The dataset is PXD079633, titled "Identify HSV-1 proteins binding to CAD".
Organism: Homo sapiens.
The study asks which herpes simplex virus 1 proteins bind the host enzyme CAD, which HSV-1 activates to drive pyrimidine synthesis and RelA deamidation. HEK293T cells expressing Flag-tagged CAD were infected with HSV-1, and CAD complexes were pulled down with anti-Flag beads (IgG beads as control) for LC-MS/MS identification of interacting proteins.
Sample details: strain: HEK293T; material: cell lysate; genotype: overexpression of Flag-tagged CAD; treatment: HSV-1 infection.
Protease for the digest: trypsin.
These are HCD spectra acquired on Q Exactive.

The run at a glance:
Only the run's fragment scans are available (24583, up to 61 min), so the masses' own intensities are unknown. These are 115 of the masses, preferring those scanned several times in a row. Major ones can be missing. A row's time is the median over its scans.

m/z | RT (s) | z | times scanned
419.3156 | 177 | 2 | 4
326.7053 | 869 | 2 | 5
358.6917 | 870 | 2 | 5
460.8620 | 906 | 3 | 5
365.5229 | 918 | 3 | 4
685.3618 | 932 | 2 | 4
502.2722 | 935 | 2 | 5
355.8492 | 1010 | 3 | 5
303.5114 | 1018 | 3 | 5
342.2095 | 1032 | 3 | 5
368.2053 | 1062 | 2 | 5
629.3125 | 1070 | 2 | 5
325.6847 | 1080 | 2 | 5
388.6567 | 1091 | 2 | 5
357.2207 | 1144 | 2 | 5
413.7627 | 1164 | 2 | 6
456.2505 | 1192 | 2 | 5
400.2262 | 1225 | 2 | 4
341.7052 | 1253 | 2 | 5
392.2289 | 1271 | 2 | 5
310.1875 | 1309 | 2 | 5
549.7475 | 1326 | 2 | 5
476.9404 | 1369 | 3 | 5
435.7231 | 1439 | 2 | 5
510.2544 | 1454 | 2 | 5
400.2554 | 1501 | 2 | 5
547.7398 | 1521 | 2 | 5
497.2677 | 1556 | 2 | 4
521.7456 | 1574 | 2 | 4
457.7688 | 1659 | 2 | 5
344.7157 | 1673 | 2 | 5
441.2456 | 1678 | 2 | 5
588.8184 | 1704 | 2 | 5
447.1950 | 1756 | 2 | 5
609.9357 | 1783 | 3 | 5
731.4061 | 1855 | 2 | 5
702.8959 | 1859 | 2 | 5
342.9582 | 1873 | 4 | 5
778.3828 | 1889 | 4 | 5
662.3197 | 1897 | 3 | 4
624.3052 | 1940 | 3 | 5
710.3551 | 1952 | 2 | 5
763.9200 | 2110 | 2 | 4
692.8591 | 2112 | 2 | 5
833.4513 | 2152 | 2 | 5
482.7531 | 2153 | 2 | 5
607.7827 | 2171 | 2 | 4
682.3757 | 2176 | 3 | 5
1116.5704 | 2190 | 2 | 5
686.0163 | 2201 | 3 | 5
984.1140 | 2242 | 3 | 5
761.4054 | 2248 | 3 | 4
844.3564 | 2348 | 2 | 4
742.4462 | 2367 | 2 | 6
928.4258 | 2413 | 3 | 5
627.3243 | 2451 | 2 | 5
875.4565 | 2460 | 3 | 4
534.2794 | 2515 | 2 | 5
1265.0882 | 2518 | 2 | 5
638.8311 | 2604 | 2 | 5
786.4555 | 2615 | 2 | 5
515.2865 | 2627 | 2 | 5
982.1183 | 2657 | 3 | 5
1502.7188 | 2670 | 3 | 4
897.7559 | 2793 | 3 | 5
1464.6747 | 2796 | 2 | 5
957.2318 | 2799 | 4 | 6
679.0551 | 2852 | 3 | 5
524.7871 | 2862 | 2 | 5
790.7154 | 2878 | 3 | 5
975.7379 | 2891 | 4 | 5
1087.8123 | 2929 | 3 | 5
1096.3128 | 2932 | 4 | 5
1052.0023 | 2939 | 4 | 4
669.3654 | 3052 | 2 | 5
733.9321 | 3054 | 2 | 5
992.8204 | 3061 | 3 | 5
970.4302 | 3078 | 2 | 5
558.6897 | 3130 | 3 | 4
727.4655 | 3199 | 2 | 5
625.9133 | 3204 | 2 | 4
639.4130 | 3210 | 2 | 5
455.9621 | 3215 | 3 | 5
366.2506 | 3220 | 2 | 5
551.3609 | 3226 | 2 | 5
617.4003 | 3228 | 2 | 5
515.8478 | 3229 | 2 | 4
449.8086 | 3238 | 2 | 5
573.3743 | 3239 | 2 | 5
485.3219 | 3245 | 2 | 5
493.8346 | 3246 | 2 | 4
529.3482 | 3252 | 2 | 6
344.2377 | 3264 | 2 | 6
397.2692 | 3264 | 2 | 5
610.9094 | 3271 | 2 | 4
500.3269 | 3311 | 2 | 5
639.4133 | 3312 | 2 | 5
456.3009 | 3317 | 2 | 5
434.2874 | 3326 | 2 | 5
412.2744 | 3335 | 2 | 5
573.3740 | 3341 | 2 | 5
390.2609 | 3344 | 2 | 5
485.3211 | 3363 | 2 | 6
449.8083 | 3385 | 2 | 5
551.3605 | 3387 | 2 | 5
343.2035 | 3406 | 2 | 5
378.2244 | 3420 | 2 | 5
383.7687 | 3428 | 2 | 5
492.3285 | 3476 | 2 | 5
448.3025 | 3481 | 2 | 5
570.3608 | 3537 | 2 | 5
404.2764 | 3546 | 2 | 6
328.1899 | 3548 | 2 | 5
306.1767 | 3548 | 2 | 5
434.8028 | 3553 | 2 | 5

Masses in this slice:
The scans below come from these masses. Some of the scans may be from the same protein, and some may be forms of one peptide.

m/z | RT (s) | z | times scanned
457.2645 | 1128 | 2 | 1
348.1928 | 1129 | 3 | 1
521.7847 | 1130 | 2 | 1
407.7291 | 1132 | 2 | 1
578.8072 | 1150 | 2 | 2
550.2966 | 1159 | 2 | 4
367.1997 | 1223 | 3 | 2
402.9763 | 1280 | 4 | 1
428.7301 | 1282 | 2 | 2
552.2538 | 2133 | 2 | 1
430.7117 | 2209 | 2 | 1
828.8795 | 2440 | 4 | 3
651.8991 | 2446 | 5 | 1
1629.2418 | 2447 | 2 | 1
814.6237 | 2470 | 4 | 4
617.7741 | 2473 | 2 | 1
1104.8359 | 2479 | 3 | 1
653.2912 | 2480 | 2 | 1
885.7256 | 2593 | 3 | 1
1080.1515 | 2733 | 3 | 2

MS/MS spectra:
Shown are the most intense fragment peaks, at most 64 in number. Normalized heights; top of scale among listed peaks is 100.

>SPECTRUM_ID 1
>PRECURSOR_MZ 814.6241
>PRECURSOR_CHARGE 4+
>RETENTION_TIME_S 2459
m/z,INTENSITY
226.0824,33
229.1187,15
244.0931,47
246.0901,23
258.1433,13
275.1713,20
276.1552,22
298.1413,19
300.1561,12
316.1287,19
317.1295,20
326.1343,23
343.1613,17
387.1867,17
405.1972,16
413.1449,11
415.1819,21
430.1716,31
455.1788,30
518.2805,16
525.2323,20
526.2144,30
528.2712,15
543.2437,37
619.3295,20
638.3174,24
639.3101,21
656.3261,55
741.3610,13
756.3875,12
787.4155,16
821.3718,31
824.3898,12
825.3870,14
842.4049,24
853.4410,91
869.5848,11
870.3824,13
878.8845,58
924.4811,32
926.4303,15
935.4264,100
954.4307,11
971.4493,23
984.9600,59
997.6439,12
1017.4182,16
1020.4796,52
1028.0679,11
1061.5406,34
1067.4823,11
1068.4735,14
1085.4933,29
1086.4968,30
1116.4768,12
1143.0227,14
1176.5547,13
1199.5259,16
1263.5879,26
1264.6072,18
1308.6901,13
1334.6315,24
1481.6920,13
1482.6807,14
What it could be:
1. QDVEALWENMAVIDC(cam)FASDHAPHTLEEK (very high)
From: Multifunctional protein CAD (CAD, P27708)
Marked peaks: b2-H2O (226.0824) | internal VE (229.1187) | b2 (244.0931) | internal NM (246.0901) | y2-H2O (258.1433) | y2 (276.1552) | internal VEA (300.1561) | internal WE (316.1287) | internal NMA (317.1295) | b3-NH3 (326.1343) | b3 (343.1613) | y3-H2O (387.1867) | y3 (405.1972) | internal DVEA (415.1819) | internal WEN (430.1716) | b4-NH3 (455.1788) | y4 (518.2805) | b5-H2O (525.2323) | b5-NH3 (526.2144) | b5 (543.2437) | y5 (619.3295) | b6-H2O (638.3174) | b6 (656.3261) | y13++ (741.3610) | y6 (756.3875) | y14++ (821.3718) | b7-H2O (824.3898) | b7-NH3 (825.3870) | b7 (842.4049) | y7 (853.4410) | y15++ (878.8845) | y8 (924.4811) | y16-H2O++ (926.4303) | y16++ (935.4264) | b8-NH3 (954.4307) | b8 (971.4493) | y17++ (984.9600) | y18++ (1020.4796) | y9 (1061.5406) | b9-H2O (1067.4823) | b9-NH3 (1068.4735) | b9 (1085.4933) | b9 isotope (1086.4968) | y20++ (1143.0227) | y10 (1176.5547) | y11 (1263.5879) | y12 (1334.6315) | y13 (1481.6920) | b13-NH3 (1482.6807)

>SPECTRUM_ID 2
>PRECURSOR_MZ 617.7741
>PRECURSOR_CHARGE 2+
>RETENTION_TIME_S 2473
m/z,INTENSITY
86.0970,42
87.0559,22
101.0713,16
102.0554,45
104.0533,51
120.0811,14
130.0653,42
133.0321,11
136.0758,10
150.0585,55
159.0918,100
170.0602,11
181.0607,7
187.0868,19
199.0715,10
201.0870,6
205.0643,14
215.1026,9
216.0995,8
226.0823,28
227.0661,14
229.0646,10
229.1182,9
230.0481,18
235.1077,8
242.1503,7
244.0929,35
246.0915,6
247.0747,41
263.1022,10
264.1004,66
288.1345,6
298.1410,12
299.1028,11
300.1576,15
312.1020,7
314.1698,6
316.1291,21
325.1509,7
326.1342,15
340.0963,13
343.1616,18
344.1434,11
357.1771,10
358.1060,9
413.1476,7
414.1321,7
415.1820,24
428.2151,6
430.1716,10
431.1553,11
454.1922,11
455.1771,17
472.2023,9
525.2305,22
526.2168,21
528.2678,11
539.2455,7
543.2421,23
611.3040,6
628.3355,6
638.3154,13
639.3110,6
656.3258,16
Against scan 1, this peptide measures about 2020.93 Da lighter. Recurring here: scan 1's b2, b3, b5 and b6.
What it could be:
1. QDVEALWENM (very high)
From: Multifunctional protein CAD (CAD, P27708)
Marked peaks: imm(L/I) (86.0970) | imm(N) (87.0559) | a1 (101.0713) | imm(E) (102.0554) | imm(M) (104.0533) | y1 (150.0585) | imm(W) (159.0918) | internal EA (201.0870) | internal DV (215.1026) | a2 (216.0995) | b2-H2O (226.0823) | b2-NH3 (227.0661) | internal VE (229.1182) | b2 (244.0929) | y2-H2O (246.0915) | y2-NH3 (247.0747) | y2 (264.1004) | internal WE-CO (288.1345) | internal VEA (300.1576) | internal EAL (314.1698) | internal WE (316.1291) | b3-H2O (325.1509) | b3-NH3 (326.1342) | b3 (343.1616) | internal DVE (344.1434) | internal DVEA (415.1820) | internal WEN (430.1716) | b4-H2O (454.1922) | b4-NH3 (455.1771) | b4 (472.2023) | b5-H2O (525.2305) | b5-NH3 (526.2168) | b5 (543.2421) | a6 (628.3355) | b6-H2O (638.3154) | b6 (656.3258)

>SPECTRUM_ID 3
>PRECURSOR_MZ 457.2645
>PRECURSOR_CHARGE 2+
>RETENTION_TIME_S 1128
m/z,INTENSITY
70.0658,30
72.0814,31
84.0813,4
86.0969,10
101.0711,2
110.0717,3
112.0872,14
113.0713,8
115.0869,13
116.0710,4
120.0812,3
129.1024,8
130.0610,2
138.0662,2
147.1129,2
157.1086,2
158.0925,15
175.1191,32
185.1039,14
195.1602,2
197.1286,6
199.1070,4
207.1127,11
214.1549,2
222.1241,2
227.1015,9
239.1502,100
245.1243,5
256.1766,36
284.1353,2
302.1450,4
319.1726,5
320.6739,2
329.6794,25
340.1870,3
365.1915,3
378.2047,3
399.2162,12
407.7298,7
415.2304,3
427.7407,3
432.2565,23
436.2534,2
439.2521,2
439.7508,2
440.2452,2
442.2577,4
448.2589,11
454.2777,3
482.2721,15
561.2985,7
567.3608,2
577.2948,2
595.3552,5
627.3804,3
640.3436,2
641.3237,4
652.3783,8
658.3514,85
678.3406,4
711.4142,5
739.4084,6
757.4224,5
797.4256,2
What it could be:
1. VRPELGSR (very high)
From: Multifunctional protein CAD (CAD, P27708)
Marked peaks: imm(P) (70.0658) | imm(V) (72.0814) | imm(L/I) (86.0969) | imm(R-NH3) (112.0872) | y1-H2O (157.1086) | y1-NH3 (158.0925) | y1 (175.1191) | internal PE-CO (199.1070) | internal PE (227.1015) | b2-NH3 (239.1502) | y2-NH3 (245.1243) | b2 (256.1766) | y3-NH3 (302.1450) | y3 (319.1726) | y6-H2O++ (320.6739) | y6++ (329.6794) | internal PEL (340.1870) | y7-NH3++ (399.2162) | y7++ (407.7298) | y4-NH3 (415.2304) | y4 (432.2565) | precursor-H2O++ (448.2589) | a4 (454.2777) | b4 (482.2721) | y5 (561.2985) | a5 (567.3608) | b5 (595.3552) | y6-H2O (640.3436) | y6-NH3 (641.3237) | b6 (652.3783) | y6 (658.3514) | a7 (711.4142) | b7 (739.4084) | y7-NH3 (797.4256)

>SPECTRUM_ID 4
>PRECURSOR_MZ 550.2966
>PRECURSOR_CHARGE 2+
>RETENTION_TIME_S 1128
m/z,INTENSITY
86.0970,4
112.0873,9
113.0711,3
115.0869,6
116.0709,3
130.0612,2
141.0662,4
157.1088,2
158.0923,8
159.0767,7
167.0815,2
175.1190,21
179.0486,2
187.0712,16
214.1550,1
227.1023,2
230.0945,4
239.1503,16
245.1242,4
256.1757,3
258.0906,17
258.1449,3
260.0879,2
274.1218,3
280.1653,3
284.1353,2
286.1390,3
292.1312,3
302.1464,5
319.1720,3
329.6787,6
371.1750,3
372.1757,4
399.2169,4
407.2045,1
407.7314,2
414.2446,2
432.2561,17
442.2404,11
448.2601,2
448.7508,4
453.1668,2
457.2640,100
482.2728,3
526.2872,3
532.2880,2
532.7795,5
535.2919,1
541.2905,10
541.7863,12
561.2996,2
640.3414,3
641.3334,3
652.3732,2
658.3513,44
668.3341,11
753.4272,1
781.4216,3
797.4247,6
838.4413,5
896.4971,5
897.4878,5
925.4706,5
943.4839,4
Compared with scan 3, this peptide measures about 186.06 Da heavier. The peaks in common include that scan's y1, y3, y4, y5, y6, y6++ and y7++. Moved by the same mass: that scan's b2 to 442.2404 (b4 here), b4 to 668.3341 (b6 here), b5 to 781.4216 (b7 here), b6 to 838.4413 (b8 here), b7 to 925.4706 (b9 here).
What it could be:
1. GEVRPELGSR (very high)
From: Multifunctional protein CAD (CAD, P27708)
Marked peaks: imm(L/I) (86.0970) | imm(R-NH3) (112.0873) | y1-H2O (157.1088) | y1-NH3 (158.0923) | a2 (159.0767) | y1 (175.1190) | b2 (187.0712) | internal PE (227.1023) | y2-NH3 (245.1242) | internal VR (256.1757) | a3 (258.1449) | b3 (286.1390) | y3-NH3 (302.1464) | y3 (319.1720) | y6++ (329.6787) | y7-NH3++ (399.2169) | y7++ (407.7314) | y4-H2O (414.2446) | y4 (432.2561) | b4 (442.2404) | y8-H2O++ (448.2601) | y8-NH3++ (448.7508) | y8++ (457.2640) | internal EVRP (482.2728) | precursor-H2O++ (541.2905) | precursor-NH3++ (541.7863) | y5 (561.2996) | y6-H2O (640.3414) | y6 (658.3513) | b6 (668.3341) | a7 (753.4272) | b7 (781.4216) | y7-NH3 (797.4247) | b8 (838.4413) | y8-NH3 (896.4971) | b9 (925.4706)

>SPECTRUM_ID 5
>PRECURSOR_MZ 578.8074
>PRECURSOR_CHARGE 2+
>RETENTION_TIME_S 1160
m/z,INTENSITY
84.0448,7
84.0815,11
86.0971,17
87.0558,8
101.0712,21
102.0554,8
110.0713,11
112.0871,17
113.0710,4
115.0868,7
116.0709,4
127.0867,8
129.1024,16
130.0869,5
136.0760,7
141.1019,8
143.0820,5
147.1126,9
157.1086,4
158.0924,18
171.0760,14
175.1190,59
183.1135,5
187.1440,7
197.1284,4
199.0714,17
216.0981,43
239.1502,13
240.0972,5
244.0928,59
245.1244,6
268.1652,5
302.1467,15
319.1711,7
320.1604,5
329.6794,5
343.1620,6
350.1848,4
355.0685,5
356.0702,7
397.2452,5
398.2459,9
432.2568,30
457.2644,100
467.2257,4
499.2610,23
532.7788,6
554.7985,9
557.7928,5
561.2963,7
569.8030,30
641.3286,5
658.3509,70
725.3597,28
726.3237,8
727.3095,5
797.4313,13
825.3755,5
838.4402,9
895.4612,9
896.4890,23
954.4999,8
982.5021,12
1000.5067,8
Against scan 4, this peptide measures about 57.02 Da heavier. The peaks in common include that scan's y1, y3, y4, y5, y6, y6++ and y8++. Shifted by that mass: that scan's b2 to 244.0928, b3 to 343.1620, b4 to 499.2610, b6 to 725.3597, b7 to 838.4402.
What it could be:
1. (cam)-GEVRPELGSR (moderate)
From: Multifunctional protein CAD (CAD, P27708), if the peptide is right
Marked peaks: imm(E-H2O) (84.0448) | imm(L/I) (86.0971) | a1 (87.0558) | imm(E) (102.0554) | imm(R-NH3) (112.0871) | y1-H2O (157.1086) | y1-NH3 (158.0924) | y1 (175.1190) | a2 (216.0981) | b2 (244.0928) | y2-NH3 (245.1244) | y3-NH3 (302.1467) | y3 (319.1711) | y6++ (329.6794) | b3 (343.1620) | y4 (432.2568) | y8++ (457.2644) | b4 (499.2610) | y5 (561.2963) | precursor-H2O++ (569.8030) | y6-NH3 (641.3286) | y6 (658.3509) | b6 (725.3597) | y7-NH3 (797.4313) | b7 (838.4402) | b8 (895.4612) | y8-NH3 (896.4890) | a9 (954.4999) | b9 (982.5021)

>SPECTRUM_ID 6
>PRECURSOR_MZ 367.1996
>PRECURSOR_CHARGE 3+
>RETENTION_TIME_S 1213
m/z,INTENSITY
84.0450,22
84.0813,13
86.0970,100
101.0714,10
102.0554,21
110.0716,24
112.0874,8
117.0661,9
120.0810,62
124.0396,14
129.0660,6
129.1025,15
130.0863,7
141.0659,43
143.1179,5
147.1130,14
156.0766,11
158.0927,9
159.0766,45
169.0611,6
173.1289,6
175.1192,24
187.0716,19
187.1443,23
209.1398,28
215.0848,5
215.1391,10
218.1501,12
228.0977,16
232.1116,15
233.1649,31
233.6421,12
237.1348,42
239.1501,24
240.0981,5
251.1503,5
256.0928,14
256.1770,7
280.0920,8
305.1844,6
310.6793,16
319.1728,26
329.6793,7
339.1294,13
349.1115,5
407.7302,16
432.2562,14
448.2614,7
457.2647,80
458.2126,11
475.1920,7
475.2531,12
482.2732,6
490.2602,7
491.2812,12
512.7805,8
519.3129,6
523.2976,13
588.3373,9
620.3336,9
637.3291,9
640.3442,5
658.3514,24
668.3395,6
The same neutral mass as scan 4, at another charge. Recurring here: that scan's b6, y1, y3, y4, y6, y6++, y7++ and y8++.
What it could be:
1. GEVRPELGSR (very high)
From: Multifunctional protein CAD (CAD, P27708)
Marked peaks: imm(E-H2O) (84.0450) | imm(L/I) (86.0970) | imm(E) (102.0554) | imm(R-NH3) (112.0874) | y1-NH3 (158.0927) | a2 (159.0766) | b2-H2O (169.0611) | y1 (175.1192) | b2 (187.0716) | y3 (319.1728) | y6++ (329.6793) | y7++ (407.7302) | y4 (432.2562) | y8-H2O++ (448.2614) | y8++ (457.2647) | internal EVRP (482.2732) | y9-H2O++ (512.7805) | y6-H2O (640.3442) | y6 (658.3514) | b6 (668.3395)

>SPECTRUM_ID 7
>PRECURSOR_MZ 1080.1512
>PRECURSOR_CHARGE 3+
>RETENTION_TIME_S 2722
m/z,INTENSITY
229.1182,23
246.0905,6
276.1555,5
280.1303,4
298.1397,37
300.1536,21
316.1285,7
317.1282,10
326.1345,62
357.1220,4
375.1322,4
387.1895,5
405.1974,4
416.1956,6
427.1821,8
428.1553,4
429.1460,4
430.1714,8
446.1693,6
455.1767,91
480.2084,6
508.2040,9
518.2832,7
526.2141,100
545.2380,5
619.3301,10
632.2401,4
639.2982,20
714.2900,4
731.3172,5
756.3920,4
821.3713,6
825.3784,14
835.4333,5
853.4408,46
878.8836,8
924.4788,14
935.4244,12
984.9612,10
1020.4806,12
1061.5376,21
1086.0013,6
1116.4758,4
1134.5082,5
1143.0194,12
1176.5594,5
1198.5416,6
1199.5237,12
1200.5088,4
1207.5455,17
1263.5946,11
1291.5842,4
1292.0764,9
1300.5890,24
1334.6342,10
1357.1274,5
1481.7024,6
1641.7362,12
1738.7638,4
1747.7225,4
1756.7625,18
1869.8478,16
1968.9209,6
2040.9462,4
Relative to scan 1, this peptide measures about 17.04 Da lighter. Shared peaks include that scan's y12, y13, y14++, y15++, y16++, y17++, y18++ and y20++. Moved by the same mass: scan 1's b3 to 326.1345, b5 to 526.2141, b6 to 639.2982, b7 to 825.3784.
What it could be:
1. (pyro)-QDVEALWENMAVIDC(cam)FASDHAPHTLEEK (very high)
From: Multifunctional protein CAD (CAD, P27708)
Marked peaks: internal VE (229.1182) | internal NM (246.0905) | y2 (276.1555) | a3 (298.1397) | internal VEA (300.1536) | internal WE (316.1285) | internal NMA (317.1282) | b3 (326.1345) | internal ENM-H2O (357.1220) | internal ENM (375.1322) | y3-H2O (387.1895) | y3 (405.1974) | internal NMAV (416.1956) | a4 (427.1821) | internal WEN (430.1714) | internal ENMA (446.1693) | b4 (455.1767) | b5-H2O (508.2040) | y4 (518.2832) | b5 (526.2141) | y5 (619.3301) | b6 (639.2982) | y6 (756.3920) | y14++ (821.3713) | b7 (825.3784) | y7-H2O (835.4333) | y7 (853.4408) | y15++ (878.8836) | y8 (924.4788) | y16++ (935.4244) | y17++ (984.9612) | y18++ (1020.4806) | y9 (1061.5376) | y19++ (1086.0013) | y20-NH3++ (1134.5082) | y20++ (1143.0194) | y10 (1176.5594) | y21-H2O++ (1198.5416) | y21++ (1207.5455) | y11 (1263.5946) | y22-H2O++ (1291.5842) | y22-NH3++ (1292.0764) | y22++ (1300.5890) | y12 (1334.6342) | y23++ (1357.1274) | y13 (1481.7024) | y14 (1641.7362) | y15-H2O (1738.7638) | y15 (1756.7625) | y16 (1869.8478) | y17 (1968.9209)

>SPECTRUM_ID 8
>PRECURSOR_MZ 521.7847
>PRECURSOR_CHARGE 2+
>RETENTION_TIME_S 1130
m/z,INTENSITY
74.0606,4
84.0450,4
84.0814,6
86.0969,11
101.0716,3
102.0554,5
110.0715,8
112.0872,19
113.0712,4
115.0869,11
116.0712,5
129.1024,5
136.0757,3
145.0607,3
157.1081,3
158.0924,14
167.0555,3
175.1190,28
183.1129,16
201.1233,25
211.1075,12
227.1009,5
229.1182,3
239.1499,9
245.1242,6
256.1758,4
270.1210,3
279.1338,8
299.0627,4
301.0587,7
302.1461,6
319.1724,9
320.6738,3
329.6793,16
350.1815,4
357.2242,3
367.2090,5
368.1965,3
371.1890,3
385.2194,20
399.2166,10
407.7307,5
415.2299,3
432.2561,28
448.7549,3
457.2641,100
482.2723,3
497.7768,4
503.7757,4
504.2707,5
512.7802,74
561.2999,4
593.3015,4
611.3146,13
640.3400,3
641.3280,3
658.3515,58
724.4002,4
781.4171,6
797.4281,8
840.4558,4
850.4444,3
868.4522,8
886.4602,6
Relative to scan 6, this peptide measures about 57.02 Da lighter. Shared peaks include scan 6's y1, y3, y4, y6, y6++, y7++ and y8++. Moved by the same mass: that scan's b6 to 611.3146 (b5 here).
What it could be:
1. EVRPELGSR (very high)
From: Multifunctional protein CAD (CAD, P27708)
Marked peaks: imm(E-H2O) (84.0450) | imm(L/I) (86.0969) | a1 (102.0554) | imm(R-NH3) (112.0872) | internal GS (145.0607) | y1-H2O (157.1081) | y1-NH3 (158.0924) | y1 (175.1190) | a2 (201.1233) | b2-H2O (211.1075) | internal PE (227.1009) | b2 (229.1182) | y2-NH3 (245.1242) | internal VR (256.1758) | y3-NH3 (302.1461) | y3 (319.1724) | y6-H2O++ (320.6738) | y6++ (329.6793) | a3 (357.2242) | b3-H2O (367.2090) | b3-NH3 (368.1965) | b3 (385.2194) | y7-NH3++ (399.2166) | y7++ (407.7307) | y4-NH3 (415.2299) | y4 (432.2561) | y8-NH3++ (448.7549) | y8++ (457.2641) | b4 (482.2723) | precursor-H2O++ (512.7802) | y5 (561.2999) | b5-H2O (593.3015) | b5 (611.3146) | y6-H2O (640.3400) | y6-NH3 (641.3280) | y6 (658.3515) | b6 (724.4002) | b7 (781.4171) | y7-NH3 (797.4281) | a8 (840.4558) | b8-H2O (850.4444) | b8 (868.4522)

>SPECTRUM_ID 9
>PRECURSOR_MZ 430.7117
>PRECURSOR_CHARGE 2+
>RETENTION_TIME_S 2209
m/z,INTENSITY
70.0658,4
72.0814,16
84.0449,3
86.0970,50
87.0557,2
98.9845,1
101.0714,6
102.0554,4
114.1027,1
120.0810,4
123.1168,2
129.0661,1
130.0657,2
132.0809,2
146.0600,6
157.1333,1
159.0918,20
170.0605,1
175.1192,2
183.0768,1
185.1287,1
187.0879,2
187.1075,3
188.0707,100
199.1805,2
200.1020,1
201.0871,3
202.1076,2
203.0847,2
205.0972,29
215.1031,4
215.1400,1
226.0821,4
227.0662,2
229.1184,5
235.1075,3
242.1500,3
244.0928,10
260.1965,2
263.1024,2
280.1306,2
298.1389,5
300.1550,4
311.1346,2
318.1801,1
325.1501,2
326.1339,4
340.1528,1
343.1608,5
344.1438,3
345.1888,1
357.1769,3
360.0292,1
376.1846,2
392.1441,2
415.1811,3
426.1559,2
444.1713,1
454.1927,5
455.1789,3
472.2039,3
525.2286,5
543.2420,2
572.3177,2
Relative to scan 2, the neutral mass is about 374.12 Da lighter. Shared peaks include scan 2's b2, b3, b4 and b5.
What it could be:
1. QDVEALW (very high)
From: Multifunctional protein CAD (CAD, P27708)
Marked peaks: imm(V) (72.0814) | imm(E-H2O) (84.0449) | imm(L/I) (86.0970) | a1 (101.0714) | imm(E) (102.0554) | internal AL-CO (157.1333) | imm(W) (159.0918) | internal EA-H2O (183.0768) | internal AL (185.1287) | y1-H2O (187.0879) | internal DV-CO (187.1075) | internal EA (201.0871) | y1 (205.0972) | internal DV (215.1031) | b2-H2O (226.0821) | b2-NH3 (227.0662) | internal VE (229.1184) | b2 (244.0928) | internal VEA (300.1550) | y2 (318.1801) | b3-H2O (325.1501) | b3-NH3 (326.1339) | b3 (343.1608) | internal DVE (344.1438) | internal DVEA (415.1811) | b4-H2O (454.1927) | b4-NH3 (455.1789) | b4 (472.2039) | b5-H2O (525.2286) | b5 (543.2420)

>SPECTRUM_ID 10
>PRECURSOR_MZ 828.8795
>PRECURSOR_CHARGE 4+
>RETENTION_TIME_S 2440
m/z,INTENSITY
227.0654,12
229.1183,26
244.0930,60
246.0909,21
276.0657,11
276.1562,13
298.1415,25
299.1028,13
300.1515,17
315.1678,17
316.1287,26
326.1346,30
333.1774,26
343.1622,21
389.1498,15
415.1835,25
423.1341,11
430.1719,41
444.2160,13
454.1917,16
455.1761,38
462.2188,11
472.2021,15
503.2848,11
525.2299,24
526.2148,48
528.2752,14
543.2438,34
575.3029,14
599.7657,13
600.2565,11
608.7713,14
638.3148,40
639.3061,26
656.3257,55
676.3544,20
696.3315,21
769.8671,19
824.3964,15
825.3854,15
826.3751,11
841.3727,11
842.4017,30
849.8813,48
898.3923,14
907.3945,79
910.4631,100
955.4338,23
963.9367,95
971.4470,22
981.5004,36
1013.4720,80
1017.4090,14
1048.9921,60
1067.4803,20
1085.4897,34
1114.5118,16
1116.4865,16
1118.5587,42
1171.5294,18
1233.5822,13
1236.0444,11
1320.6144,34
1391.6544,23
What it could be:
1. QDVEALWENMAVIDC(cam)FASDHAPHTLEE(cam)K (low)
2. QDVEALWENMAVIDC(cam)FASDHAPHTLEEK(cam) (very low)
The peaks do not settle the modification site.
From: Multifunctional protein CAD (CAD, P27708), if the peptide is right
Marked peaks under the best match: b2-NH3 (227.0654) | internal VE (229.1183) | b2 (244.0930) | internal NM (246.0909) | internal DC(cam) (276.0657) | a3 (315.1678) | internal WE (316.1287) | b3-NH3 (326.1346) | y2 (333.1774) | b3 (343.1622) | internal IDC(cam) (389.1498) | internal DVEA (415.1835) | internal DC(cam)F (423.1341) | internal WEN (430.1719) | b4-H2O (454.1917) | b4-NH3 (455.1761) | y3 (462.2188) | b4 (472.2021) | b5-H2O (525.2299) | b5-NH3 (526.2148) | b5 (543.2438) | y4 (575.3029) | b6-H2O (638.3148) | b6 (656.3257) | y5 (676.3544) | y12++ (696.3315) | y13++ (769.8671) | b7-H2O (824.3964) | b7-NH3 (825.3854) | y14-NH3++ (841.3727) | b7 (842.4017) | y14++ (849.8813) | y15-H2O++ (898.3923) | y15++ (907.3945) | y7 (910.4631) | y16++ (963.9367) | b8 (971.4470) | y8 (981.5004) | y17++ (1013.4720) | y18++ (1048.9921) | b9-H2O (1067.4803) | b9 (1085.4897) | y19++ (1114.5118) | y9 (1118.5587) | y20++ (1171.5294) | y10 (1233.5822) | y21++ (1236.0444) | y11 (1320.6144) | y12 (1391.6544)

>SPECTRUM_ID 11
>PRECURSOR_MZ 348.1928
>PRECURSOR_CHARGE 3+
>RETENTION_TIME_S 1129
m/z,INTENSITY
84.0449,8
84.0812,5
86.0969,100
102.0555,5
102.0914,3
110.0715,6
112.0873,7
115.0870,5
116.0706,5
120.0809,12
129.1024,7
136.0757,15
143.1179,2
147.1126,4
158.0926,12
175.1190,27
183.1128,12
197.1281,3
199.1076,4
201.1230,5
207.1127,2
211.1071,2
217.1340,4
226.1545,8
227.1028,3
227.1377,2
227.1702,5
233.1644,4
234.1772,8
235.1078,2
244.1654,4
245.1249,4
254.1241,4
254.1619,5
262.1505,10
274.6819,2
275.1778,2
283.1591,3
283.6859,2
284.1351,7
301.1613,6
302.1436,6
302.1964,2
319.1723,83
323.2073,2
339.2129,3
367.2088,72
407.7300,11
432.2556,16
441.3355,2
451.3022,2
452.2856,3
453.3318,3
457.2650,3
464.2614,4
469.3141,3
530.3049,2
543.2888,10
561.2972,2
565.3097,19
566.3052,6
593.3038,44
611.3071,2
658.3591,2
The same neutral mass as scan 8, at another charge and at about the same time. Recurring here: scan 8's b5, y1, y3, y4, y5, y6, y7++ and y8++.
What it could be:
1. EVRPELGSR (very high)
From: Multifunctional protein CAD (CAD, P27708)
Marked peaks: imm(E-H2O) (84.0449) | imm(L/I) (86.0969) | a1 (102.0555) | imm(R-NH3) (112.0873) | y1-NH3 (158.0926) | y1 (175.1190) | internal PE-CO (199.1076) | a2 (201.1230) | b2-H2O (211.1071) | internal PE (227.1028) | y2-NH3 (245.1249) | internal RP (254.1619) | y2 (262.1505) | y3-H2O (301.1613) | y3-NH3 (302.1436) | y3 (319.1723) | b3-H2O (367.2088) | y7++ (407.7300) | y4 (432.2556) | y8++ (457.2650) | b4-H2O (464.2614) | y5-H2O (543.2888) | y5 (561.2972) | b5-H2O (593.3038) | b5 (611.3071) | y6 (658.3591)

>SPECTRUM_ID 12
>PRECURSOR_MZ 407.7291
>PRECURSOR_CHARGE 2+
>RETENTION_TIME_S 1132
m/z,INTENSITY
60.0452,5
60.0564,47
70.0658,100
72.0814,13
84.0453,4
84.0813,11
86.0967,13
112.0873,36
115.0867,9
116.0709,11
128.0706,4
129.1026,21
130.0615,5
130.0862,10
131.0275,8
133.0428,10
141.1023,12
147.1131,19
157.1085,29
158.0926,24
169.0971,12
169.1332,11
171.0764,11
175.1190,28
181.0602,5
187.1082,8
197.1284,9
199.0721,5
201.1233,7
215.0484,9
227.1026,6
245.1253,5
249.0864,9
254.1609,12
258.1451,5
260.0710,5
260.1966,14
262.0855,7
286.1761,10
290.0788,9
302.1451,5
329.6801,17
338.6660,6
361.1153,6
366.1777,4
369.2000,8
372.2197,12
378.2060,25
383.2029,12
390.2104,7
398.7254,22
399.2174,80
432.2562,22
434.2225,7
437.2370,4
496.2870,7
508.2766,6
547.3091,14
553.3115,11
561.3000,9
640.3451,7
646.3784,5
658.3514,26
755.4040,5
Against scan 3, the neutral mass is about 99.07 Da lighter. Shared peaks include scan 3's y1, y4, y5, y6 and y6++. Shifted by that mass: scan 3's b4 to 383.2029 (b3 here), b5 to 496.2870 (b4 here), b6 to 553.3115 (b5 here), b7 to 640.3451 (b6 here).
What it could be:
1. RPELGSR (very high)
From: Multifunctional protein CAD (CAD, P27708)
Marked peaks: imm(S) (60.0452) | imm(P) (70.0658) | imm(E-H2O) (84.0453) | imm(L/I) (86.0967) | imm(R-NH3) (112.0873) | y1-H2O (157.1085) | y1-NH3 (158.0926) | y1 (175.1190) | internal PE (227.1026) | y2-NH3 (245.1253) | b2 (254.1609) | internal LGS (258.1451) | y3-NH3 (302.1451) | y6++ (329.6801) | b3-NH3 (366.1777) | b3 (383.2029) | precursor-H2O++ (398.7254) | precursor-NH3++ (399.2174) | y4 (432.2562) | b4 (496.2870) | b5 (553.3115) | y5 (561.3000) | b6 (640.3451) | y6 (658.3514)

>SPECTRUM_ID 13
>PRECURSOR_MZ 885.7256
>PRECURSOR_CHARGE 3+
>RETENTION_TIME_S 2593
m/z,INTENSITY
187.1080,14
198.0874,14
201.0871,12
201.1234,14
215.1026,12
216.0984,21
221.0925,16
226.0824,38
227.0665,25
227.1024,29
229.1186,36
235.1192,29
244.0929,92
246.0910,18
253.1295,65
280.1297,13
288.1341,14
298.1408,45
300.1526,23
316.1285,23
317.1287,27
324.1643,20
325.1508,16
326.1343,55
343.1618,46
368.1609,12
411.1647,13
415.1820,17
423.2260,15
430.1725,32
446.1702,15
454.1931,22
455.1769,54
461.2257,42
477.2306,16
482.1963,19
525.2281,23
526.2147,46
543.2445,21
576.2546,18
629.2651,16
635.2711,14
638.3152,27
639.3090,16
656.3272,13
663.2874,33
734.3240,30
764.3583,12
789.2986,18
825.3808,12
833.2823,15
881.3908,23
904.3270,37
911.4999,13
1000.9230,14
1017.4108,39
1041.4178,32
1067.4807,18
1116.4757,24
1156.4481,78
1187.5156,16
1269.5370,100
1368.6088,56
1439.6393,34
Compared with scan 1, the neutral mass is about 600.31 Da lighter. Recurring here: that scan's b2, b3, b5 and b6. Shifted by that mass: scan 1's y7 to 253.1295 (y2 here), y8 to 324.1643 (y3 here), y9 to 461.2257 (y4 here), y10 to 576.2546 (y5 here), y11 to 663.2874 (y6 here).
What it could be:
1. QDVEALWENMAVIDC(cam)FASDHAPH (very high)
From: Multifunctional protein CAD (CAD, P27708)
Marked peaks: internal DV-CO (187.1080) | internal EA (201.0871) | internal VE-CO (201.1234) | internal DV (215.1026) | a2 (216.0984) | b2-H2O (226.0824) | b2-NH3 (227.0665) | internal VE (229.1186) | y2-H2O (235.1192) | b2 (244.0929) | internal NM (246.0910) | y2 (253.1295) | internal WE-CO (288.1341) | internal WE (316.1285) | internal NMA (317.1287) | y3 (324.1643) | b3-H2O (325.1508) | b3-NH3 (326.1343) | b3 (343.1618) | internal ASDH (411.1647) | internal DVEA (415.1820) | internal WEN (430.1725) | internal ENMA (446.1702) | b4-H2O (454.1931) | b4-NH3 (455.1769) | y4 (461.2257) | b5-H2O (525.2281) | b5-NH3 (526.2147) | b5 (543.2445) | y5 (576.2546) | y11++ (635.2711) | b6-H2O (638.3152) | b6 (656.3272) | y6 (663.2874) | y7 (734.3240) | b7-NH3 (825.3808) | y8 (881.3908) | y9 (1041.4178) | b9-H2O (1067.4807) | y10 (1156.4481) | y11 (1269.5370) | y12 (1368.6088) | y13 (1439.6393)

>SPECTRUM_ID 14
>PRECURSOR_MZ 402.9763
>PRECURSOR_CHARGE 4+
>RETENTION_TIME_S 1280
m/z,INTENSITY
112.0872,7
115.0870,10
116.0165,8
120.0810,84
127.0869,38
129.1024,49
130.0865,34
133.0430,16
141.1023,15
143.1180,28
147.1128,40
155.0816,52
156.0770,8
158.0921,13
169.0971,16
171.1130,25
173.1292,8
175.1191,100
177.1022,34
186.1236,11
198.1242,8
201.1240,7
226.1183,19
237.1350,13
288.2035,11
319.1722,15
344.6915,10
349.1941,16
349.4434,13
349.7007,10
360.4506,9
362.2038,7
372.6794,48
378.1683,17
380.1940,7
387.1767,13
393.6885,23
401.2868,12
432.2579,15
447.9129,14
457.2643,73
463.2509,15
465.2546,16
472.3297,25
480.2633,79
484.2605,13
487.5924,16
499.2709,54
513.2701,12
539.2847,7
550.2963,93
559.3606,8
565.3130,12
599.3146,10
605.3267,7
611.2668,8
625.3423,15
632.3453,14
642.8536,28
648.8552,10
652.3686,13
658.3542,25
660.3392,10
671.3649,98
Relative to scan 4, this peptide measures about 509.30 Da heavier. Shared peaks include scan 4's y1, y3, y4, y6 and y8++.
What it could be:
1. LGPGK(cam)GEVRPELGSR (low)
2. (cam)-LGPGKGEVRPELGSR (very low)
The peaks do not settle the modification site.
From: Multifunctional protein CAD (CAD, P27708), if the peptide is right
Marked peaks under the best match: imm(R-NH3) (112.0872) | internal GP-CO (127.0869) | a2 (143.1180) | internal GP (155.0816) | y1-NH3 (158.0921) | b2 (171.1130) | y1 (175.1191) | y3 (319.1722) | y13++++ (360.4506) | y4 (432.2579) | y12+++ (447.9129) | y8++ (457.2643) | y13+++ (480.2633) | y14+++ (499.2709) | y9-NH3++ (513.2701) | y10++ (550.2963) | y11++ (642.8536) | y6 (658.3542) | y12++ (671.3649)

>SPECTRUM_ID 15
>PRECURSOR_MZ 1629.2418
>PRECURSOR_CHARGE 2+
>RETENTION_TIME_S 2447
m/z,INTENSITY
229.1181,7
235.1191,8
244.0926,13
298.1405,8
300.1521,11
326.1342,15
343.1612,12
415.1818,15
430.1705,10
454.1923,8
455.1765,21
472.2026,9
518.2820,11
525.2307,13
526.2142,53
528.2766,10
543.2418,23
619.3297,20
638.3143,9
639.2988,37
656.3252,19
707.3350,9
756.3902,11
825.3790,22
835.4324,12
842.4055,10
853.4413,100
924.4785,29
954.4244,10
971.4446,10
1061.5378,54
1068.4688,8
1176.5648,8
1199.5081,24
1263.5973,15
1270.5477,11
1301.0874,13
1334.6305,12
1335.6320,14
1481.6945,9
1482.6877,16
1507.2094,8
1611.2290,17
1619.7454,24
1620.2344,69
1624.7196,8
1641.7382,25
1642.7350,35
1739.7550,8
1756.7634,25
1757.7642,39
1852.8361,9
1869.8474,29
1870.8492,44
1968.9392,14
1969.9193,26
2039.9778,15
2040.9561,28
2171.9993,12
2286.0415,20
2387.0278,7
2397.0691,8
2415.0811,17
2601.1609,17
What it could be:
1. QDVEALWEN(deam)MAVIDC(cam)FASDHAPHTLEEK via the M+1 peak (high)
From: Multifunctional protein CAD (CAD, P27708)
Marked peaks: internal VE (229.1181) | internal PH (235.1191) | b2 (244.0926) | b3-NH3 (326.1342) | b3 (343.1612) | internal DVEA (415.1818) | b4-H2O (454.1923) | b4-NH3 (455.1765) | b4 (472.2026) | y4 (518.2820) | b5-H2O (525.2307) | b5-NH3 (526.2142) | b5 (543.2418) | y5 (619.3297) | b6-H2O (638.3143) | b6-NH3 (639.2988) | b6 (656.3252) | internal PHTLEE (707.3350) | y6 (756.3902) | b7-NH3 (825.3790) | y7-H2O (835.4324) | b7 (842.4055) | y7 (853.4413) | y8 (924.4785) | b8-NH3 (954.4244) | b8 (971.4446) | y9 (1061.5378) | b9-H2O (1068.4688) | y10 (1176.5648) | b10-H2O (1199.5081) | y11 (1263.5973) | b11-H2O (1270.5477) | y12 (1334.6305) | y12 isotope (1335.6320) | y13 (1481.6945) | b13-H2O (1482.6877) | precursor-NH3++ (1620.2344) | y14-NH3 (1624.7196) | y14 (1641.7382) | y14 isotope (1642.7350) | y15 (1756.7634) | b15-H2O (1757.7642) | y16-NH3 (1852.8361) | y16 (1869.8474) | y16 isotope (1870.8492) | y21-H2O (2397.0691) | y21 (2415.0811) | y22 (2601.1609)

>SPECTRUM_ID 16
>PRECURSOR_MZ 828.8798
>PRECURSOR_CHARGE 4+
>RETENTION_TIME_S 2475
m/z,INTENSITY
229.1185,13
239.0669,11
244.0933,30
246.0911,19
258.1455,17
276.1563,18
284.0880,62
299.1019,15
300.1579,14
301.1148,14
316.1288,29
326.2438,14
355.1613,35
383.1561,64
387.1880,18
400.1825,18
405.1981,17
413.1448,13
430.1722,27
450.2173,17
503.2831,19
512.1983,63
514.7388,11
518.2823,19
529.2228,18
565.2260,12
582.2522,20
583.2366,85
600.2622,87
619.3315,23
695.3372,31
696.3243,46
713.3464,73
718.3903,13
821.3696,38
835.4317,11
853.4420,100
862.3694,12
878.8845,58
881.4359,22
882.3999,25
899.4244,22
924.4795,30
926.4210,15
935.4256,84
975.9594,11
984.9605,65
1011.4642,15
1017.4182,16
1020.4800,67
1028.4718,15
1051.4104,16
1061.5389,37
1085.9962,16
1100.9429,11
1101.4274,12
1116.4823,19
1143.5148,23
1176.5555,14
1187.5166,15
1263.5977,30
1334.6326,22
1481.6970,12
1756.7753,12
Compared with scan 1, the neutral mass is about 57.02 Da heavier. Shared peaks include that scan's y11, y12, y13, y14++, y15++, y16++, y17++ and y18++. Shifted by that mass: scan 1's b2 to 301.1148, b3 to 400.1825, b5 to 600.2622, b6 to 713.3464, b7 to 899.4244.
What it could be:
1. QD(cam)VEALWENMAVIDC(cam)FASDHAPHTLEEK (low)
2. (cam)-QDVEALWENMAVIDC(cam)FASDHAPHTLEEK (very low)
The peaks do not settle the modification site.
From: Multifunctional protein CAD (CAD, P27708), if the peptide is right
Marked peaks under the best match: internal VE (229.1185) | internal EN (244.0933) | internal NM (246.0911) | y2-H2O (258.1455) | y2 (276.1563) | b2-NH3 (284.0880) | internal VEA (300.1579) | b2 (301.1148) | internal WE (316.1288) | b3-NH3 (383.1561) | y3-H2O (387.1880) | b3 (400.1825) | y3 (405.1981) | internal WEN (430.1722) | b4-NH3 (512.1983) | y4 (518.2823) | b4 (529.2228) | b5-H2O (582.2522) | b5-NH3 (583.2366) | b5 (600.2622) | y5 (619.3315) | b6-H2O (695.3372) | b6-NH3 (696.3243) | b6 (713.3464) | y14++ (821.3696) | y7-H2O (835.4317) | y7 (853.4420) | y15++ (878.8845) | b7-NH3 (882.3999) | b7 (899.4244) | y8 (924.4795) | y16-H2O++ (926.4210) | y16++ (935.4256) | y17-H2O++ (975.9594) | y17++ (984.9605) | y18-H2O++ (1011.4642) | y18++ (1020.4800) | b8 (1028.4718) | y9 (1061.5389) | y19++ (1085.9962) | y10 (1176.5555) | y11 (1263.5977) | y12 (1334.6326) | y13 (1481.6970) | y15 (1756.7753)

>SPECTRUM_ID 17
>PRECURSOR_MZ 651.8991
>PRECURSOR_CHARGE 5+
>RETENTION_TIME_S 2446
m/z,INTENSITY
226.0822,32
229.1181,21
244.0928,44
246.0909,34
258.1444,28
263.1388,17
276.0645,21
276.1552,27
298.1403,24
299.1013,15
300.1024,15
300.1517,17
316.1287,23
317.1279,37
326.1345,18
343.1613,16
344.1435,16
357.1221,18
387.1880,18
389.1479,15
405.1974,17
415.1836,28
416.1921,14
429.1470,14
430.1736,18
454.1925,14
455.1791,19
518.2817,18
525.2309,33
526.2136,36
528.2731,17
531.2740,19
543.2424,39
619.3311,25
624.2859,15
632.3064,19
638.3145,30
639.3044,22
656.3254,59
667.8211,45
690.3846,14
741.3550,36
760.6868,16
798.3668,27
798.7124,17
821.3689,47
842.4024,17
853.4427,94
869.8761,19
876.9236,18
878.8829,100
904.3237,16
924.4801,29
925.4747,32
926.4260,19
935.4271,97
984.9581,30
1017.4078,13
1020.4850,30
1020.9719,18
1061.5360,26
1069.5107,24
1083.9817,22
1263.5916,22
Same neutral mass as scan 1, in a different charge state and at about the same time. Recurring here: that scan's y9, y11, y13++, y14++, y15++, y16++, y17++ and y18++.
What it could be:
1. QDVEALWENMAVIDC(cam)FASDHAPHTLEEK (very high)
From: Multifunctional protein CAD (CAD, P27708)
Marked peaks: b2-H2O (226.0822) | internal VE (229.1181) | b2 (244.0928) | internal NM (246.0909) | y2-H2O (258.1444) | internal DC(cam) (276.0645) | y2 (276.1552) | internal WE (316.1287) | internal NMA (317.1279) | b3-NH3 (326.1345) | b3 (343.1613) | internal DVE (344.1435) | y3-H2O (387.1880) | internal IDC(cam) (389.1479) | y3 (405.1974) | internal DVEA (415.1836) | internal WEN (430.1736) | b4-H2O (454.1925) | b4-NH3 (455.1791) | y4 (518.2817) | b5-H2O (525.2309) | b5-NH3 (526.2136) | y9++ (531.2740) | b5 (543.2424) | y5 (619.3311) | y11++ (632.3064) | b6-H2O (638.3145) | b6-NH3 (639.3044) | b6 (656.3254) | y12++ (667.8211) | y13++ (741.3550) | y14++ (821.3689) | b7 (842.4024) | y7 (853.4427) | y15-H2O++ (869.8761) | y15++ (878.8829) | y8 (924.4801) | y16-H2O++ (926.4260) | y16++ (935.4271) | y17++ (984.9581) | y18++ (1020.4850) | y9 (1061.5360) | y11 (1263.5916)

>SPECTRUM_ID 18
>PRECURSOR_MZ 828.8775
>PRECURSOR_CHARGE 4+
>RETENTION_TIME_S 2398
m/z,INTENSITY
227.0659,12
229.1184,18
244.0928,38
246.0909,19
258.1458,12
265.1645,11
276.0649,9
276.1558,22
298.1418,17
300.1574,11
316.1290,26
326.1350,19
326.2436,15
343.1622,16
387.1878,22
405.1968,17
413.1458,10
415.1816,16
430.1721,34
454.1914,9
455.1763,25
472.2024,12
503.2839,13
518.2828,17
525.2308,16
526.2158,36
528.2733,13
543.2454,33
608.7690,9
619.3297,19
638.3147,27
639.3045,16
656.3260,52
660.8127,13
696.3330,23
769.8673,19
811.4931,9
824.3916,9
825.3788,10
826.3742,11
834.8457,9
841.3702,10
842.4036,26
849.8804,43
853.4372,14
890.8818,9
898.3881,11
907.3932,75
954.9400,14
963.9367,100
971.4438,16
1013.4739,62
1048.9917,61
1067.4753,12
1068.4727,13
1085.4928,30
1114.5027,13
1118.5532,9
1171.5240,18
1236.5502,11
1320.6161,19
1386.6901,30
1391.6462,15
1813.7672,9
Compared with scan 1, the neutral mass is about 57.01 Da heavier. The peaks in common include scan 1's b7, b8, b9, y2, y3, y4, y5 and y7. Moved by the same mass, divided by the ion's charge: that scan's y9 to 1118.5532, y11 to 1320.6161, y12 to 1391.6462, y13++ to 769.8673, y14++ to 849.8804.
What it could be:
1. QDVEALWENMAVIDC(cam)FASDH(cam)APHTLEEK (moderate)
From: Multifunctional protein CAD (CAD, P27708), if the peptide is right
Marked peaks: b2-NH3 (227.0659) | internal VE (229.1184) | b2 (244.0928) | internal NM (246.0909) | y2-H2O (258.1458) | internal DC(cam) (276.0649) | y2 (276.1558) | internal VEA (300.1574) | internal WE (316.1290) | b3-NH3 (326.1350) | b3 (343.1622) | y3-H2O (387.1878) | y3 (405.1968) | internal DVEA (415.1816) | internal WEN (430.1721) | b4-H2O (454.1914) | b4-NH3 (455.1763) | b4 (472.2024) | y4 (518.2828) | b5-H2O (525.2308) | b5-NH3 (526.2158) | b5 (543.2454) | y5 (619.3297) | b6-H2O (638.3147) | b6-NH3 (639.3045) | b6 (656.3260) | y11++ (660.8127) | y12++ (696.3330) | y13++ (769.8673) | b7-NH3 (825.3788) | y14-NH3++ (841.3702) | b7 (842.4036) | y14++ (849.8804) | y7 (853.4372) | y15-H2O++ (898.3881) | y15++ (907.3932) | y16-H2O++ (954.9400) | y16++ (963.9367) | b8 (971.4438) | y17++ (1013.4739) | y18++ (1048.9917) | b9-H2O (1067.4753) | b9-NH3 (1068.4727) | b9 (1085.4928) | y19++ (1114.5027) | y9 (1118.5532) | y20++ (1171.5240) | y11 (1320.6161) | y12 (1391.6462) | y15 (1813.7672)

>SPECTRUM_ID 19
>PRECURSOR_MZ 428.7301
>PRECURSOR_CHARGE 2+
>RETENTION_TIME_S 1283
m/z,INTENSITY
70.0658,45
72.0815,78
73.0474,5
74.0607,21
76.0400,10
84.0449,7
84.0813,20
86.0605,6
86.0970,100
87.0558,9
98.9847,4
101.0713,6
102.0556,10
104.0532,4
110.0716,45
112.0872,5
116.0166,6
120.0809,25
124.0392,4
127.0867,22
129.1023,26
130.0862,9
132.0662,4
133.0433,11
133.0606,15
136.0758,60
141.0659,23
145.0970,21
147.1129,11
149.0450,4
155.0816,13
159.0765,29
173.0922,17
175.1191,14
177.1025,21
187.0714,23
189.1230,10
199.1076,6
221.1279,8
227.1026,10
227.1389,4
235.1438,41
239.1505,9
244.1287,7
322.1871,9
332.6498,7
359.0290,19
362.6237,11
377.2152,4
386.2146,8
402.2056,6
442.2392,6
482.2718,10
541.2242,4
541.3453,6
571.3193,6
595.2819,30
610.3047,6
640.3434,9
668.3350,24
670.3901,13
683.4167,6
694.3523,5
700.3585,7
Against scan 6, the neutral mass is about 243.13 Da lighter. Shared peaks include that scan's b2 and b6. Shifted by that mass: scan 6's y3 to 76.0400 (y1 here), y4 to 189.1230 (y2 here).
What it could be:
1. GEVRPELG (low)
From: Multifunctional protein CAD (CAD, P27708), if the peptide is right
Marked peaks: imm(P) (70.0658) | imm(V) (72.0815) | y1 (76.0400) | imm(E-H2O) (84.0449) | imm(L/I) (86.0970) | imm(E) (102.0556) | imm(R-NH3) (112.0872) | a2 (159.0765) | b2 (187.0714) | y2 (189.1230) | b4 (442.2392) | internal EVRP (482.2718) | y5 (571.3193) | a6 (640.3434) | b6 (668.3350) | y6 (670.3901)

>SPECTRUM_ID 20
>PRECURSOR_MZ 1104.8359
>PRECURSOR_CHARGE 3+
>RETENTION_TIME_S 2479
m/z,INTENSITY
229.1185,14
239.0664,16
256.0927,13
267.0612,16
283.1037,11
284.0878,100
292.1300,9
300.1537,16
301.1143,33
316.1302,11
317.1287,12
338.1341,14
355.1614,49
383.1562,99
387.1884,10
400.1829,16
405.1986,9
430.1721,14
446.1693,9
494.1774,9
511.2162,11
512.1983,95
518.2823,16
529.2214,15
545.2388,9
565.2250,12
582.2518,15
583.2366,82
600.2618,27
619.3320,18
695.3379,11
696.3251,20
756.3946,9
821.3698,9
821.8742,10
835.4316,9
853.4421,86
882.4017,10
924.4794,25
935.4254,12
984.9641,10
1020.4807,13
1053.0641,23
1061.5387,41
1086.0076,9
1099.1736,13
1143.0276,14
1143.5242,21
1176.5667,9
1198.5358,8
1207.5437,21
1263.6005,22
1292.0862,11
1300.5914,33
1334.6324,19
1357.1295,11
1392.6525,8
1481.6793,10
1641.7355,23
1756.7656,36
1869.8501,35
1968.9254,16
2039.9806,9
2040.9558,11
Compared with scan 1, the neutral mass is about 57.02 Da heavier. Shared peaks include that scan's y10, y11, y12, y14++, y16++, y17++, y18++ and y20++. Moved by the same mass: that scan's b2 to 301.1143, b3 to 400.1829, b5 to 600.2618.
What it could be:
1. QD(cam)VEALWENMAVIDC(cam)FASDHAPHTLEEK (moderate)
From: Multifunctional protein CAD (CAD, P27708), if the peptide is right
Marked peaks: internal VE (229.1185) | b2-H2O (283.1037) | b2-NH3 (284.0878) | internal VEA (300.1537) | b2 (301.1143) | internal WE (316.1302) | internal NMA (317.1287) | b3-NH3 (383.1562) | y3-H2O (387.1884) | b3 (400.1829) | y3 (405.1986) | internal WEN (430.1721) | internal ENMA (446.1693) | b4-H2O (511.2162) | b4-NH3 (512.1983) | y4 (518.2823) | b4 (529.2214) | b5-H2O (582.2518) | b5-NH3 (583.2366) | b5 (600.2618) | y5 (619.3320) | b6-H2O (695.3379) | b6-NH3 (696.3251) | y6 (756.3946) | y14++ (821.3698) | y14++ isotope (821.8742) | y7-H2O (835.4316) | y7 (853.4421) | b7-NH3 (882.4017) | y8 (924.4794) | y16++ (935.4254) | y17++ (984.9641) | y18++ (1020.4807) | y9 (1061.5387) | y19++ (1086.0076) | precursor-NH3+++ (1099.1736) | y20++ (1143.0276) | y20++ isotope (1143.5242) | y10 (1176.5667) | y21-H2O++ (1198.5358) | y21++ (1207.5437) | y11 (1263.6005) | y22++ (1300.5914) | y12 (1334.6324) | y23++ (1357.1295) | y24++ (1392.6525) | y14 (1641.7355) | y15 (1756.7656) | y16 (1869.8501) | y17 (1968.9254)

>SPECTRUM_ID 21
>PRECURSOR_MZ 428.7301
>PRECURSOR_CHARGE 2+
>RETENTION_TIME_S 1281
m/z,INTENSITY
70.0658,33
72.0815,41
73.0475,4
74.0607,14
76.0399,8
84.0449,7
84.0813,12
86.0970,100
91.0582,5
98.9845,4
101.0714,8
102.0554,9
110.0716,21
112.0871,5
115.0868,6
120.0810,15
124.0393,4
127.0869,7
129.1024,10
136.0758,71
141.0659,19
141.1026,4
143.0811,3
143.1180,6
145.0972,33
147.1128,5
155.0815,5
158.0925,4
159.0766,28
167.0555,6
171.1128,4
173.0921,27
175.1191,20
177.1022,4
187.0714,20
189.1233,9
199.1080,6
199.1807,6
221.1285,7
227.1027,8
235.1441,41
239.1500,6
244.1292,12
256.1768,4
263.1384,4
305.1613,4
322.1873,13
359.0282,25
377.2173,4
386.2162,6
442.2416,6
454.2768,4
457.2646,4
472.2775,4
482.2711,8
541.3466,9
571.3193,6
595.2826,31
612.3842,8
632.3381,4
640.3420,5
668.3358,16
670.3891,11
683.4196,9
Relative to scan 6, the neutral mass is about 243.13 Da lighter. Recurring here: scan 6's b2 and b6. Shifted by that mass: that scan's y3 to 76.0399 (y1 here), y4 to 189.1233 (y2 here).
What it could be:
1. GEVRPELG (low)
From: Multifunctional protein CAD (CAD, P27708), if the peptide is right
Marked peaks: imm(P) (70.0658) | imm(V) (72.0815) | y1 (76.0399) | imm(E-H2O) (84.0449) | imm(L/I) (86.0970) | imm(E) (102.0554) | imm(R-NH3) (112.0871) | a2 (159.0766) | y2-H2O (171.1128) | b2 (187.0714) | y2 (189.1233) | b4 (442.2416) | internal EVRP (482.2711) | y5 (571.3193) | a6 (640.3420) | b6 (668.3358) | y6 (670.3891)

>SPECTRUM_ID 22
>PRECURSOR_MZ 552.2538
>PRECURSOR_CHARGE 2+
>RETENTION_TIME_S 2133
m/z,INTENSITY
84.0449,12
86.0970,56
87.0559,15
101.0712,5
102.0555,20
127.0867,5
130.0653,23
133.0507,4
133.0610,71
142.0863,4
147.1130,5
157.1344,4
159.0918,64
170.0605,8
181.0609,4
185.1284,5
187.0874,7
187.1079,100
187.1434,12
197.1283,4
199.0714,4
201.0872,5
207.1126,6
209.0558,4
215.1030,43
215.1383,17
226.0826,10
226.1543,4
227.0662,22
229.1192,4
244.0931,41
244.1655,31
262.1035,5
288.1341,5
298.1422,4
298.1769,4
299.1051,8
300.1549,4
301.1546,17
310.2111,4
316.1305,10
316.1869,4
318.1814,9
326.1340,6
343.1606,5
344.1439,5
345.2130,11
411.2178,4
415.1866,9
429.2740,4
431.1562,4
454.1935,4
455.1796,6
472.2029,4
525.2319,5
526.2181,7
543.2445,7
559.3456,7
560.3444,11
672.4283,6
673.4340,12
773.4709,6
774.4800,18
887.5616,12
Compared with scan 2, this peptide measures about 131.04 Da lighter. Shared peaks include that scan's b2, b3, b4 and b5. Shifted by that mass: scan 2's y2 to 133.0610 (y1 here).
What it could be:
1. QDVEALWEN (very high)
From: Multifunctional protein CAD (CAD, P27708)
Marked peaks: imm(E-H2O) (84.0449) | imm(L/I) (86.0970) | imm(N) (87.0559) | a1 (101.0712) | imm(E) (102.0555) | y1 (133.0610) | imm(W) (159.0918) | b2-H2O (226.0826) | b2-NH3 (227.0662) | b2 (244.0931) | y2 (262.1035) | internal VEA (300.1549) | b3-NH3 (326.1340) | b3 (343.1606) | internal DVE (344.1439) | y3-NH3 (431.1562) | b4-H2O (454.1935) | b4-NH3 (455.1796) | b4 (472.2029) | b5-H2O (525.2319) | b5-NH3 (526.2181) | b5 (543.2445)

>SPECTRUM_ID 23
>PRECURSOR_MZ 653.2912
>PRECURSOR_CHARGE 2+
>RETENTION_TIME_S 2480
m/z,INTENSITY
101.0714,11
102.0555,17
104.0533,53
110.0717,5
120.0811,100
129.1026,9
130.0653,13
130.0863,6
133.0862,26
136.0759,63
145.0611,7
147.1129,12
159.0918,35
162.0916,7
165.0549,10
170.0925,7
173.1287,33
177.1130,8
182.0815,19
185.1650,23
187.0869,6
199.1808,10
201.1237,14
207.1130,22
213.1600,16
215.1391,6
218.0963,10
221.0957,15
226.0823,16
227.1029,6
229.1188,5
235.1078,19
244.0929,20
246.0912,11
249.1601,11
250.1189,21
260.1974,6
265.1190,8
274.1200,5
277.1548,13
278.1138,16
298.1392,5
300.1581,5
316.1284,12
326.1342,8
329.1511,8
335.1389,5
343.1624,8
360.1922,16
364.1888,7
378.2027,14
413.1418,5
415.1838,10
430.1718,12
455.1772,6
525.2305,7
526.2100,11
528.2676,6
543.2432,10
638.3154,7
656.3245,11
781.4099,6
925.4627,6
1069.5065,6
Relative to scan 2, this peptide measures about 71.03 Da heavier. Shared peaks include scan 2's b2, b3, b5 and b6. Moved by the same mass: that scan's y1 to 221.0957 (y2 here), y2 to 335.1389 (y3 here).
What it could be:
1. QDVEALWENMA (very high)
From: Multifunctional protein CAD (CAD, P27708)
Marked peaks: a1 (101.0714) | imm(E) (102.0555) | imm(M) (104.0533) | imm(W) (159.0918) | y2 (221.0957) | b2-H2O (226.0823) | b2 (244.0929) | internal VEA (300.1581) | b3-NH3 (326.1342) | y3 (335.1389) | b3 (343.1624) | internal DVEA (415.1838) | internal WEN (430.1718) | b4-NH3 (455.1772) | b5-H2O (525.2305) | b5-NH3 (526.2100) | b5 (543.2432) | b6-H2O (638.3154) | b6 (656.3245)

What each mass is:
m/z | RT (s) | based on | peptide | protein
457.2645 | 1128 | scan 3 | VRPELGSR | CAD
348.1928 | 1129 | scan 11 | EVRPELGSR | CAD
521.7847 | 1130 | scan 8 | EVRPELGSR | CAD
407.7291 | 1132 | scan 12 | RPELGSR | CAD
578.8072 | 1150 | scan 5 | (cam)-GEVRPELGSR (uncertain) | CAD, if the peptide is right
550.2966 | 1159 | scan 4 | GEVRPELGSR | CAD
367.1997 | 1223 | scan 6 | GEVRPELGSR | CAD
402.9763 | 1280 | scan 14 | LGPGK(cam)GEVRPELGSR (uncertain) | CAD, if the peptide is right
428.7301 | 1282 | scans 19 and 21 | GEVRPELG (uncertain) | CAD, if the peptide is right
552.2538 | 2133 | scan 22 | QDVEALWEN | CAD
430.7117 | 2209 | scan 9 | QDVEALW | CAD
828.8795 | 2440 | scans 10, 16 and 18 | QDVEALWENMAVIDC(cam)FASDH(cam)APHTLEEK (uncertain) | CAD, if the peptide is right
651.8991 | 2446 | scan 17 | QDVEALWENMAVIDC(cam)FASDHAPHTLEEK | CAD
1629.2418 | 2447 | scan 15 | QDVEALWEN(deam)MAVIDC(cam)FASDHAPHTLEEK via the M+1 peak | CAD
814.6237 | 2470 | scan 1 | QDVEALWENMAVIDC(cam)FASDHAPHTLEEK | CAD
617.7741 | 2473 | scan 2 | QDVEALWENM | CAD
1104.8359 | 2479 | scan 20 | QD(cam)VEALWENMAVIDC(cam)FASDHAPHTLEEK (uncertain) | CAD, if the peptide is right
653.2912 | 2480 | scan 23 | QDVEALWENMA | CAD
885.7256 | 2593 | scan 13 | QDVEALWENMAVIDC(cam)FASDHAPH | CAD
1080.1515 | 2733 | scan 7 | (pyro)-QDVEALWENMAVIDC(cam)FASDHAPHTLEEK | CAD

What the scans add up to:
- Scans 1, 2, 3, 4, 6, 7, 8, 9, 11, 12, 13, 15, 17, 22 and 23: 10 peptides of Multifunctional protein CAD (CAD, P27708). These scans cover residues 1658-1695 of its 2225 residues. Scans 5, 10, 14, 16, 18, 19, 20 and 21 may belong here too.